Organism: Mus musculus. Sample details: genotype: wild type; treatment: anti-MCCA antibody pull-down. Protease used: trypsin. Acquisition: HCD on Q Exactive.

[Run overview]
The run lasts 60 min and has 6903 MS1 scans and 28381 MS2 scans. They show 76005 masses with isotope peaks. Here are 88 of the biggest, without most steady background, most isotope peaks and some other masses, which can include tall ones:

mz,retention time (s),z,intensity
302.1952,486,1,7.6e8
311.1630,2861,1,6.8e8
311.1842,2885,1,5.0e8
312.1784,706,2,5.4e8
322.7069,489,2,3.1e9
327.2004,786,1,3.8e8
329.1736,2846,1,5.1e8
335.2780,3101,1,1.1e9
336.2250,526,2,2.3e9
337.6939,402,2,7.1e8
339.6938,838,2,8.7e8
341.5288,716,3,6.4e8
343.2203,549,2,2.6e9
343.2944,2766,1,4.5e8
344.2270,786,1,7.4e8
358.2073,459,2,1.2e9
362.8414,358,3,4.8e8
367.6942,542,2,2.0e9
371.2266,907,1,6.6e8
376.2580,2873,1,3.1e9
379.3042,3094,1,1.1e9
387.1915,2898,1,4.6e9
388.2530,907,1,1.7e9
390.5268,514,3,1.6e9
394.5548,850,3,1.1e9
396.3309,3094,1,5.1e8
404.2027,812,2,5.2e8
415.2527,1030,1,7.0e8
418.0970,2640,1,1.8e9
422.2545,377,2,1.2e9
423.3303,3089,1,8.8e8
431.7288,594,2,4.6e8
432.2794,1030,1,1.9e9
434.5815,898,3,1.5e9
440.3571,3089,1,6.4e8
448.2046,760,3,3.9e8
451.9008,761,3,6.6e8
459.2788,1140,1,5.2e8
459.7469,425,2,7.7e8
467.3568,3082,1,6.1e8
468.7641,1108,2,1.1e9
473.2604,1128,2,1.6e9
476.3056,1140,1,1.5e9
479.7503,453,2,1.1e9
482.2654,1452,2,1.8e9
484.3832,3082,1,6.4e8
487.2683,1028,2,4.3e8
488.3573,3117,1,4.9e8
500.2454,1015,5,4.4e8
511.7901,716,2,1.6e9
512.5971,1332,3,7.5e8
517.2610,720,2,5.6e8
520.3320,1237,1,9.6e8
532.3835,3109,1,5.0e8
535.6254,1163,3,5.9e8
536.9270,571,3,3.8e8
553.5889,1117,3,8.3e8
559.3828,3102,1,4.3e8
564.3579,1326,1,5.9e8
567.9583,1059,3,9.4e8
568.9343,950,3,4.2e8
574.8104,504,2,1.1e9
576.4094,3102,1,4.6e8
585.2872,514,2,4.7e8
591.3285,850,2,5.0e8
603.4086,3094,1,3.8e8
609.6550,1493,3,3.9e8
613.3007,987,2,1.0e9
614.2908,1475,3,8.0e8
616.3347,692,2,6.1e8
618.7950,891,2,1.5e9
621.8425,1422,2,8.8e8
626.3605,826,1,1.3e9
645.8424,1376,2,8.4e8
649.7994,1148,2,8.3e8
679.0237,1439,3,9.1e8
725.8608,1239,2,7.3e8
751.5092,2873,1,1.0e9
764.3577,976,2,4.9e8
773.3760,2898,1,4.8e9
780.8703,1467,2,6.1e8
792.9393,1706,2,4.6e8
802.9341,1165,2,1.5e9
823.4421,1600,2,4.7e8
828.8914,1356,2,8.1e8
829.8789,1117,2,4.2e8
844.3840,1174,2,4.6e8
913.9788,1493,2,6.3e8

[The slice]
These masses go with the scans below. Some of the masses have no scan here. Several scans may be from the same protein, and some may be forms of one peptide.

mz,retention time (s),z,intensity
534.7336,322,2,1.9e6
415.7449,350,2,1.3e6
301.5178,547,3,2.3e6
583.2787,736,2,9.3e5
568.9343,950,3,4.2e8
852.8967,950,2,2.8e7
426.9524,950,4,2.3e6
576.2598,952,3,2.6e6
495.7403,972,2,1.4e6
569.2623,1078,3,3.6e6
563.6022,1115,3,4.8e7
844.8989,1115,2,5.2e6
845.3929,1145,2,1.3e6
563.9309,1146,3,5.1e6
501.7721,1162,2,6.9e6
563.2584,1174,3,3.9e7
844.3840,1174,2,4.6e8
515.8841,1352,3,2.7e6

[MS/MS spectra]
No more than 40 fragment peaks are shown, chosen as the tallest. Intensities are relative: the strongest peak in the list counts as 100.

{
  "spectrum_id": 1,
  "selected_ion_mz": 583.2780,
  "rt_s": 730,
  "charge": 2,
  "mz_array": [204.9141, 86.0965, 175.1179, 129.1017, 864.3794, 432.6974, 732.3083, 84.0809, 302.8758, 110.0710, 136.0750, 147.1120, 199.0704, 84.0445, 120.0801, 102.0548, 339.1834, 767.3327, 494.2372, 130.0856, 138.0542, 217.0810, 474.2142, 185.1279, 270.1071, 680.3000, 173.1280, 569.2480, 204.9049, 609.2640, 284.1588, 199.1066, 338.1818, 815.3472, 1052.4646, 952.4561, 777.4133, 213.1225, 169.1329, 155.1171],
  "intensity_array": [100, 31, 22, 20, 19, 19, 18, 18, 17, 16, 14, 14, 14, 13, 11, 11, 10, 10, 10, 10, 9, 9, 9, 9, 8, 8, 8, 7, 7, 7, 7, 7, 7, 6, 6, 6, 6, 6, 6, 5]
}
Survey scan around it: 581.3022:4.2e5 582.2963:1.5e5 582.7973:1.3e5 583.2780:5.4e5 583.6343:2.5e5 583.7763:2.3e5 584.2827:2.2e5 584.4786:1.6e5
Suggested sequence: LSTPSADMSTR [0.99]
Marked peaks: {"175.1179": "y(1) +R", "494.2372": "y(4) +MST", "609.2640": "y(5) +D", "680.3000": "y(6) +A", "767.3327": "y(7) +S", "864.3794": "y(8) +P", "432.6974": "y(8)++", "1052.4646": "y(10) +ST", "474.2142": "y(9)-H2O++", "284.1588": "b(3)-H2O", "173.1280": "a(2)", "86.0965": "Imm-L/I"}

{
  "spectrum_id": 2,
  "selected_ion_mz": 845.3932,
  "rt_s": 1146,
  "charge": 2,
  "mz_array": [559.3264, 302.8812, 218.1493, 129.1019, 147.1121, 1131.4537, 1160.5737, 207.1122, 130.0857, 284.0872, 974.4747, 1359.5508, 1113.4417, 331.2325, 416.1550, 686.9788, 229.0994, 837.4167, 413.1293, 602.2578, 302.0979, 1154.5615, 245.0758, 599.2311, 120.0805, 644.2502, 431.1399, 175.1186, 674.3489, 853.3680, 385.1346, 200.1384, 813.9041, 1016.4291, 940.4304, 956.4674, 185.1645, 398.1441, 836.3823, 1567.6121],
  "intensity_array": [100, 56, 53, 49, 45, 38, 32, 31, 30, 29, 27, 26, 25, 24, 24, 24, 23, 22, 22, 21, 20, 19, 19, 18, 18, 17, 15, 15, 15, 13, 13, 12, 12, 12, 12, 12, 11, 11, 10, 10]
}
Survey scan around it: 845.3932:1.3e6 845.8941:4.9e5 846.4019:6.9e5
Suggested sequence: Q(+0.98)GDEVSVHYDPMIAK [0.98]
Marked peaks: {"147.1121": "y(1) +K", "218.1493": "y(2) +A", "331.2325": "y(3) +I", "559.3264": "y(5) +PM", "674.3489": "y(6) +D", "837.4167": "y(7) +Y", "974.4747": "y(8) +H", "1160.5737": "y(10) +SV", "302.0979": "b(3) +Q(+0.98)GD", "431.1399": "b(4) +E", "853.3680": "b(8)", "1016.4291": "b(9) +Y", "1131.4537": "b(10) +D", "1359.5508": "b(12) +PM", "129.1019": "y(1)-H2O", "130.0857": "y(1)-NH3", "200.1384": "y(2)-H2O", "956.4674": "y(8)-H2O", "284.0872": "b(3)-H2O", "413.1293": "b(4)-H2O", "599.2311": "b(6)-H2O", "1113.4417": "b(10)-H2O", "836.3823": "p-H2O++", "229.0994": "int(PM)", "245.0758": "int(DE)", "416.1550": "int(HYD)"}

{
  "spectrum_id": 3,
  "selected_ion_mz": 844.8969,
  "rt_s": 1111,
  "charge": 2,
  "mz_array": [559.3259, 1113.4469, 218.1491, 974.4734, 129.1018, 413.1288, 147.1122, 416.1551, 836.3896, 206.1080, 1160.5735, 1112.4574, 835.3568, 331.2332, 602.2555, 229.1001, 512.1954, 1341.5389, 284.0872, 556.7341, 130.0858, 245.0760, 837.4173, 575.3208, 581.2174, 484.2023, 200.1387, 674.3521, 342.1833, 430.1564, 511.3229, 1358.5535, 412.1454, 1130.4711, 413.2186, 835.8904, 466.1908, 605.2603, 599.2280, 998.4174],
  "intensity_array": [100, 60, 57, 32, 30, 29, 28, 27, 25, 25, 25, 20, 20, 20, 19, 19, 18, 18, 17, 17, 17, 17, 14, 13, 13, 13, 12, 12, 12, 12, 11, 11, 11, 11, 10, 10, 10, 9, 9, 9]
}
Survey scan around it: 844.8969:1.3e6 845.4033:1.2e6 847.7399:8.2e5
Against scan 2, this peptide measures about 0.99 Da lighter. The peaks in common include scan 2's y(1), y(2), y(3), y(5), y(6), y(7), y(8) and y(10). Moved by the same mass: that scan's b(4) to 430.1564, b(10) to 1130.4711, b(12) to 1358.5535.
Suggested sequence: QGDEVSVHYDPMIAK [0.99]
Marked peaks: {"147.1122": "y(1) +K", "218.1491": "y(2) +A", "331.2332": "y(3) +I", "559.3259": "y(5) +PM", "674.3521": "y(6) +D", "837.4173": "y(7) +Y", "974.4734": "y(8) +H", "1160.5735": "y(10) +SV", "430.1564": "b(4)", "1130.4711": "b(10)", "1358.5535": "b(12) +PM", "129.1018": "y(1)-H2O", "130.0858": "y(1)-NH3", "200.1387": "y(2)-H2O", "284.0872": "b(3)-NH3", "412.1454": "b(4)-H2O", "413.1288": "b(4)-NH3", "512.1954": "b(5)-NH3", "599.2280": "b(6)-NH3", "835.3568": "b(8)-NH3", "998.4174": "b(9)-NH3", "1112.4574": "b(10)-H2O", "1113.4469": "b(10)-NH3", "556.7341": "b(10)-H2O++", "605.2603": "b(11)-H2O++", "1341.5389": "b(12)-NH3", "835.8904": "p-H2O++", "836.3896": "p-NH3++", "229.1001": "int(PM)", "245.0760": "int(DE)", "342.1833": "int(PMI)", "413.2186": "int(PMIA)", "416.1551": "int(HYD)"}

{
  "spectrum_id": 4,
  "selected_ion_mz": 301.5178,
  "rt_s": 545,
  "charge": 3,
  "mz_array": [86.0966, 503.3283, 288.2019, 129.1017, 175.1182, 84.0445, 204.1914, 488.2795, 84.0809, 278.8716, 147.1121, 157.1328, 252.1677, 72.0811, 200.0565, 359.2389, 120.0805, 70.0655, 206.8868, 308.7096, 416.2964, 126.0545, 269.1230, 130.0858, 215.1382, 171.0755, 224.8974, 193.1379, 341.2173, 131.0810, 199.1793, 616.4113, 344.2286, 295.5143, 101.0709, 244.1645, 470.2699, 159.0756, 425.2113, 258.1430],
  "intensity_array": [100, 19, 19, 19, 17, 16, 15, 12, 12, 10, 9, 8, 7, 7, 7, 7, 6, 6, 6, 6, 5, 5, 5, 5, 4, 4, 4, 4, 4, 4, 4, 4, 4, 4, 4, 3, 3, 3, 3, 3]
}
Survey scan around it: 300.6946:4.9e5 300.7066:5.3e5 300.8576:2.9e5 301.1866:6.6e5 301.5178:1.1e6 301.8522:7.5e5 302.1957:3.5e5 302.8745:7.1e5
Suggested sequence: QSALSKLR [0.99]
Marked peaks: {"175.1182": "y(1) +R", "288.2019": "y(2) +L", "416.2964": "y(3) +K", "503.3283": "y(4) +S", "252.1677": "y(4)++", "616.4113": "y(5) +L", "308.7096": "y(5)++", "344.2286": "y(6)++ +A", "269.1230": "b(3)-H2O", "101.0709": "a(1)", "295.5143": "p-H2O+++", "131.0810": "int(SA-CO)", "159.0756": "int(SA)", "84.0445": "Imm-Q-NH3", "84.0809": "Imm-K-NH3", "86.0966": "Imm-L/I"}

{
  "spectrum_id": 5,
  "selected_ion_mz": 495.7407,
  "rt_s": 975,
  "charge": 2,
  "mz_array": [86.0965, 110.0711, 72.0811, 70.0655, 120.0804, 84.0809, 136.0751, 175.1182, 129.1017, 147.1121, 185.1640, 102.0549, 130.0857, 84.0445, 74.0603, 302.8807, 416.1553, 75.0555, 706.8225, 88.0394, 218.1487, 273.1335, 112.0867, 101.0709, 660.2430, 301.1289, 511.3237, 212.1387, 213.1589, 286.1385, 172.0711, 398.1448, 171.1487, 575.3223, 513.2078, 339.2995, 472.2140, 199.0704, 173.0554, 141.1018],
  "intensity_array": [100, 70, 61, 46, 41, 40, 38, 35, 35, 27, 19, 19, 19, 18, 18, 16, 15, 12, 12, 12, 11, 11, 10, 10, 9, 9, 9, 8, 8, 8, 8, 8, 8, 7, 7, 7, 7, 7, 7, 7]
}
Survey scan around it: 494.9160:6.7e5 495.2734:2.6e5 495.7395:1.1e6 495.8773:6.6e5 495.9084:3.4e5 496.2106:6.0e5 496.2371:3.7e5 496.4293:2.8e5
Relative to scan 3, this peptide measures about 698.31 Da lighter. The peaks in common include scan 3's y(1) and y(2). Shifted by that mass: scan 3's b(12) to 660.2430 (b(5) here).
Suggested sequence: HYDPM(+15.99)IAK [0.99]
Marked peaks: {"147.1121": "y(1) +K", "218.1487": "y(2) +A", "575.3223": "y(5) +PM(+15.99)I", "301.1289": "b(2) +HY", "416.1553": "b(3) +D", "513.2078": "b(4) +P", "660.2430": "b(5) +M(+15.99)", "129.1017": "y(1)-H2O", "130.0857": "y(1)-NH3", "511.3237": "y(5)-CH4SO", "398.1448": "b(3)-H2O", "273.1335": "a(2)", "70.0655": "Imm-P", "84.0809": "Imm-K-NH3", "86.0965": "Imm-L/I", "88.0394": "Imm-D", "110.0711": "Imm-H", "136.0751": "Imm-Y"}

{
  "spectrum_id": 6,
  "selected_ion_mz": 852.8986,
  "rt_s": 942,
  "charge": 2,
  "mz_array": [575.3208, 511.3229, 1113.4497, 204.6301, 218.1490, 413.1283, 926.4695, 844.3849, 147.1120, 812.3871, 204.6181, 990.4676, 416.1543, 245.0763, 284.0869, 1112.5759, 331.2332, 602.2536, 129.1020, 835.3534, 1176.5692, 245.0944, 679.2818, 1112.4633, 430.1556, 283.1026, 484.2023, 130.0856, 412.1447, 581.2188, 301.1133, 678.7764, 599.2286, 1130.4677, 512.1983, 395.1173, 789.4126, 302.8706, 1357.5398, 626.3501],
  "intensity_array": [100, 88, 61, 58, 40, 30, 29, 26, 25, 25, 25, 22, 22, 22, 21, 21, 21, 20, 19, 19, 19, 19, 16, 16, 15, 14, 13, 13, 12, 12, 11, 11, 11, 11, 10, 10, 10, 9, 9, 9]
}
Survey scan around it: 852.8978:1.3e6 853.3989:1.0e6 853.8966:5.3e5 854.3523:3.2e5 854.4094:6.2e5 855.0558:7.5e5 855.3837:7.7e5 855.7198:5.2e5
Relative to scan 3, the neutral mass is about 16.00 Da heavier. Recurring here: that scan's b(4), b(10), y(1), y(2) and y(3). Moved by the same mass: scan 3's y(5) to 575.3208, y(8) to 990.4676, y(10) to 1176.5692.
Suggested sequence: QGDEVSVHYDPM(+15.99)IAK [0.99]
Marked peaks: {"147.1120": "y(1) +K", "218.1490": "y(2) +A", "331.2332": "y(3) +I", "575.3208": "y(5) +PM(+15.99)", "990.4676": "y(8) +HYD", "1176.5692": "y(10) +SV", "301.1133": "b(3) +QGD", "430.1556": "b(4) +E", "1130.4677": "b(10)", "129.1020": "y(1)-H2O", "130.0856": "y(1)-NH3", "511.3229": "y(5)-CH4SO", "626.3501": "y(6)-CH4SO", "789.4126": "y(7)-CH4SO", "926.4695": "y(8)-CH4SO", "1112.5759": "y(10)-CH4SO", "283.1026": "b(3)-H2O", "284.0869": "b(3)-NH3", "412.1447": "b(4)-H2O", "413.1283": "b(4)-NH3", "512.1983": "b(5)-NH3", "599.2286": "b(6)-NH3", "835.3534": "b(8)-NH3", "1112.4633": "b(10)-H2O", "1113.4497": "b(10)-NH3", "1357.5398": "b(12)-NH3", "678.7764": "b(12)-H2O++", "844.3849": "p-NH3++", "245.0763": "int(DE)", "245.0944": "int(PM(+15.99))", "416.1543": "int(HYD)", "679.2818": "b(12)-H2O++ M+1"}

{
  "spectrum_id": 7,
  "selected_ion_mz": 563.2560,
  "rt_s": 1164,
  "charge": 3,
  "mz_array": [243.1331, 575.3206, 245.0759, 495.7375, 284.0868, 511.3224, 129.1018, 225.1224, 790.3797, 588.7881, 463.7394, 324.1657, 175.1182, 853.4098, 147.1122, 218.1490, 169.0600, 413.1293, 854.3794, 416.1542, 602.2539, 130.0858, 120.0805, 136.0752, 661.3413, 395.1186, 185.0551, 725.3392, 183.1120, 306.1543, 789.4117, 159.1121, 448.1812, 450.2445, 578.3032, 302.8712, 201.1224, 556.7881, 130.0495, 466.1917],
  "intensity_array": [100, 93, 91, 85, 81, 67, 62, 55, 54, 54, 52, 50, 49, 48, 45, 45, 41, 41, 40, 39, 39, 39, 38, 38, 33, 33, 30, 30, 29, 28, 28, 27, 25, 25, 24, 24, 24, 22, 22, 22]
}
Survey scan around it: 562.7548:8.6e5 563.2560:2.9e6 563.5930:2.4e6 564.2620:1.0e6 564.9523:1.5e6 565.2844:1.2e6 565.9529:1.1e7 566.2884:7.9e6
Compared with scan 6, this peptide measures about 17.04 Da lighter. Shared peaks include that scan's y(1), y(2) and y(5). Shifted by that mass: that scan's b(4) to 413.1293.
Suggested sequence: (-17.03)-QGDEVSVHYDPM(+15.99)IAK [0.99]
Marked peaks: {"147.1122": "y(1) +K", "218.1490": "y(2) +A", "575.3206": "y(5) +PM(+15.99)I", "853.4098": "y(7) +YD", "495.7375": "y(8)++ +H", "588.7881": "y(10)++ +SV", "169.0600": "b(2) +(-17.03)-QG", "284.0868": "b(3) +D", "413.1293": "b(4) +E", "129.1018": "y(1)-H2O", "130.0858": "y(1)-NH3", "201.1224": "y(2)-NH3", "511.3224": "y(5)-CH4SO", "789.4117": "y(7)-CH4SO", "463.7394": "y(8)-CH4SO++", "556.7881": "y(10)-CH4SO++", "395.1186": "b(4)-H2O", "306.1543": "int(SVH-H2O)", "324.1657": "int(SVH)", "416.1542": "int(HYD)", "136.0752": "Imm-Y"}

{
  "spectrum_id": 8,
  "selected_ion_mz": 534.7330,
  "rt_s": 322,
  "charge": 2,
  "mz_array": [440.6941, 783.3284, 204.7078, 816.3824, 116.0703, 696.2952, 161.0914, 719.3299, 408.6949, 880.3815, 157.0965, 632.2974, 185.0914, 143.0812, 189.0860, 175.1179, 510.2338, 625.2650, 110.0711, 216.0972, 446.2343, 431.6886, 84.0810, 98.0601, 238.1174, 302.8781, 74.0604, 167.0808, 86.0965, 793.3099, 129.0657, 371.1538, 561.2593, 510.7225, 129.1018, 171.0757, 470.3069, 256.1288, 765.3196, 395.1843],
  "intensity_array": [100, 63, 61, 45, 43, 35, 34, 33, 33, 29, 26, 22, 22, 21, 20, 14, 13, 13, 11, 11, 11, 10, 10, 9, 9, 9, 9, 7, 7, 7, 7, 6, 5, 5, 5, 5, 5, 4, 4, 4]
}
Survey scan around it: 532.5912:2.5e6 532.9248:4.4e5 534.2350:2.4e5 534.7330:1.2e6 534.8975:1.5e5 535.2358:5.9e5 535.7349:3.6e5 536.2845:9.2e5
Suggested sequence: STPSADM(+15.99)STR [0.99]
Marked peaks: {"175.1179": "y(1) +R", "510.2338": "y(4) +M(+15.99)ST", "625.2650": "y(5) +D", "696.2952": "y(6) +A", "783.3284": "y(7) +S", "880.3815": "y(8) +P", "440.6941": "y(8)++", "189.0860": "b(2) +ST", "793.3099": "b(8)", "446.2343": "y(4)-CH4SO", "561.2593": "y(5)-CH4SO", "632.2974": "y(6)-CH4SO", "719.3299": "y(7)-CH4SO", "765.3196": "y(7)-H2O", "816.3824": "y(8)-CH4SO", "408.6949": "y(8)-CH4SO++", "431.6886": "y(8)-H2O++", "171.0757": "b(2)-H2O", "161.0914": "a(2)", "157.0965": "int(PS-CO)", "167.0808": "int(PS-H2O)", "185.0914": "int(PS)", "238.1174": "int(PSA-H2O)", "256.1288": "int(PSA)", "371.1538": "int(PSAD)", "74.0604": "Imm-T"}

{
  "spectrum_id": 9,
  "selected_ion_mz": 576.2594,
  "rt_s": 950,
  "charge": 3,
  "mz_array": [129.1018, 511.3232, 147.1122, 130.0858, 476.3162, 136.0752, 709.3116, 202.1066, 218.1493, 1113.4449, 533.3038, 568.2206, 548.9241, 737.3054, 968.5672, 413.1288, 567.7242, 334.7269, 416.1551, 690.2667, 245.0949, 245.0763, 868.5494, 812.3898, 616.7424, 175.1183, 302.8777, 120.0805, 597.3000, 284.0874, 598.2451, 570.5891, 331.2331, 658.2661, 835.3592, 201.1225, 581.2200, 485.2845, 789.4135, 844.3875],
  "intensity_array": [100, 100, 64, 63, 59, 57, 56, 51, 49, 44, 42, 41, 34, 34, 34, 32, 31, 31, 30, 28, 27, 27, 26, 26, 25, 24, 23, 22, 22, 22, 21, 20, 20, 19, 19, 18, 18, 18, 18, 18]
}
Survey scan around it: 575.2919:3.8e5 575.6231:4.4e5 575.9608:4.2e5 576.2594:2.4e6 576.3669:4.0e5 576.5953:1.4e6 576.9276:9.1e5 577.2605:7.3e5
Suggested sequence: QGDEVSVHYDPM(+15.99)IAK and a sodium ion in place of a proton (+21.982 Da), position not fixed by the fragments [0.40]
Marked peaks: {"147.1122": "y(1) +K", "218.1493": "y(2) +A", "331.2331": "y(3) +I", "737.3054": "b(7)", "129.1018": "y(1)-H2O", "130.0858": "y(1)-NH3", "201.1225": "y(2)-NH3", "511.3232": "y(5)-CH4SO", "789.4135": "y(7)-CH4SO", "567.7242": "b(10)-H2O++", "568.2206": "b(10)-NH3++", "616.7424": "b(11)-NH3++", "690.2667": "b(12)-NH3++", "709.3116": "a(7)", "570.5891": "p-NH3+++", "416.1551": "int(HYD)", "136.0752": "Imm-Y"}

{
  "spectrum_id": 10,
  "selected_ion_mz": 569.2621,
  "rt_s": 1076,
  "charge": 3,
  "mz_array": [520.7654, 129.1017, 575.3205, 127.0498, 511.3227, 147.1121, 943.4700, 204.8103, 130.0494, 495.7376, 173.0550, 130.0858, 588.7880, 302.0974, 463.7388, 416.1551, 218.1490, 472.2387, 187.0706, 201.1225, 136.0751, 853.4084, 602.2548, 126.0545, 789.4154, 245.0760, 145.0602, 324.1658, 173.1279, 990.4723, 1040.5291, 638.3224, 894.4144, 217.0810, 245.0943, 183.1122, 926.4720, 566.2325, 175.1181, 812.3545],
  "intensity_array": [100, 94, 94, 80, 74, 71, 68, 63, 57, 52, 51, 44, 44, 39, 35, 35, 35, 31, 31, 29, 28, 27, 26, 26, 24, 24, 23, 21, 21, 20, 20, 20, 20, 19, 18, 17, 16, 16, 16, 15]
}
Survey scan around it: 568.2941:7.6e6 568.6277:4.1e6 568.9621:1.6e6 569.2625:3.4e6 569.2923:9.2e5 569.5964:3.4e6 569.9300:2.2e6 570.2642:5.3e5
Relative to scan 6, this peptide measures about 0.98 Da heavier. Shared peaks include scan 6's y(1), y(2), y(5) and y(8). Moved by the same mass: that scan's b(3) to 302.0974.
Suggested sequence: Q(+0.98)GDEVSVHYDPM(+15.99)IAK [0.95]
Marked peaks: {"147.1121": "y(1) +K", "218.1490": "y(2) +A", "575.3205": "y(5) +PM(+15.99)I", "853.4084": "y(7) +YD", "990.4723": "y(8) +H", "495.7376": "y(8)++", "588.7880": "y(10)++ +SV", "638.3224": "y(11)++ +V", "187.0706": "b(2) +Q(+0.98)G", "302.0974": "b(3) +D", "566.2325": "b(10)++", "129.1017": "y(1)-H2O", "130.0858": "y(1)-NH3", "201.1225": "y(2)-NH3", "511.3227": "y(5)-CH4SO", "789.4154": "y(7)-CH4SO", "926.4720": "y(8)-CH4SO", "463.7388": "y(8)-CH4SO++", "324.1658": "int(SVH)", "416.1551": "int(HYD)", "136.0751": "Imm-Y"}

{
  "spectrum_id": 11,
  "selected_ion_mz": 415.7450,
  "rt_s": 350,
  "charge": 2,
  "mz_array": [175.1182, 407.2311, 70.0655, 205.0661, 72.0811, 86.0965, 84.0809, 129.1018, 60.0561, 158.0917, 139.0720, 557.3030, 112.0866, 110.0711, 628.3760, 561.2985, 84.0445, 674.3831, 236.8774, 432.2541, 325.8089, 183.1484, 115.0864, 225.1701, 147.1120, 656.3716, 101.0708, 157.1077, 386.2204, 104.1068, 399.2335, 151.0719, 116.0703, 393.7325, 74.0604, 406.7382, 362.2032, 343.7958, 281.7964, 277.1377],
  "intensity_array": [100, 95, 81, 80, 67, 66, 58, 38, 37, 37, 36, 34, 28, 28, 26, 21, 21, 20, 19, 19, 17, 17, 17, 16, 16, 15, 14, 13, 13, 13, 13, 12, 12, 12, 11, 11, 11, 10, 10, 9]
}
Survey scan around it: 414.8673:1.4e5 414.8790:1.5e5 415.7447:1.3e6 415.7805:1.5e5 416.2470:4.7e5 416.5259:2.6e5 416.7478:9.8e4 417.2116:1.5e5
Suggested sequence: RIETGVR [0.98]
Marked peaks: {"175.1182": "y(1) +R", "432.2541": "y(4) +TGV", "561.2985": "y(5) +E", "674.3831": "y(6) +I", "399.2335": "b(3) +RIE", "557.3030": "b(5) +TG", "656.3716": "b(6) +V", "157.1077": "y(1)-H2O", "158.0917": "y(1)-NH3", "628.3760": "a(6)", "406.7382": "p-H2O++", "407.2311": "p-NH3++", "72.0811": "Imm-V", "74.0604": "Imm-T", "84.0445": "Imm-E-H2O", "86.0965": "Imm-L/I", "112.0866": "Imm-R-NH3"}

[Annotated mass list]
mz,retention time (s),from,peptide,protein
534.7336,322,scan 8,STPSADM(+15.99)STR,Mccc1
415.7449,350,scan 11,RIETGVR,Mccc1
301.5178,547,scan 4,QSALSKLR,Mccc1
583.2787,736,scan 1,LSTPSADMSTR,Mccc1
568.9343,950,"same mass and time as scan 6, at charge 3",QGDEVSVHYDPM(+15.99)IAK,Mccc1
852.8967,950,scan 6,QGDEVSVHYDPM(+15.99)IAK,Mccc1
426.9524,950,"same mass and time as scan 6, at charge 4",QGDEVSVHYDPM(+15.99)IAK,Mccc1
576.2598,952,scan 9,"QGDEVSVHYDPM(+15.99)IAK, carrying a sodium ion in place of a proton (+21.982 Da) at an undetermined site (only a guess)","Mccc1, if the peptide is right"
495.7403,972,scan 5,HYDPM(+15.99)IAK,Mccc1
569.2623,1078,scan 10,Q(+0.98)GDEVSVHYDPM(+15.99)IAK,Mccc1
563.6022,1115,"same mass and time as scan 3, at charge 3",QGDEVSVHYDPMIAK,Mccc1
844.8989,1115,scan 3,QGDEVSVHYDPMIAK,Mccc1
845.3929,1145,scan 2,Q(+0.98)GDEVSVHYDPMIAK,Mccc1
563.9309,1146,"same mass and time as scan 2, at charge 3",Q(+0.98)GDEVSVHYDPMIAK,Mccc1
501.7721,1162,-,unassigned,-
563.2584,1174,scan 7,(-17.03)-QGDEVSVHYDPM(+15.99)IAK,Mccc1
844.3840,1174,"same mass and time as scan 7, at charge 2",(-17.03)-QGDEVSVHYDPM(+15.99)IAK,Mccc1
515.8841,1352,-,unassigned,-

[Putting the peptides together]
- Scans 1, 2, 3, 4, 5, 6, 7, 8, 10 and 11: 6 peptides of Methylcrotonoyl-CoA carboxylase subunit alpha, mitochondrial (Mccc1, Q99MR8). These scans cover residues 401-432 and 441-448 of its 717 residues. Scan 9 may belong here too.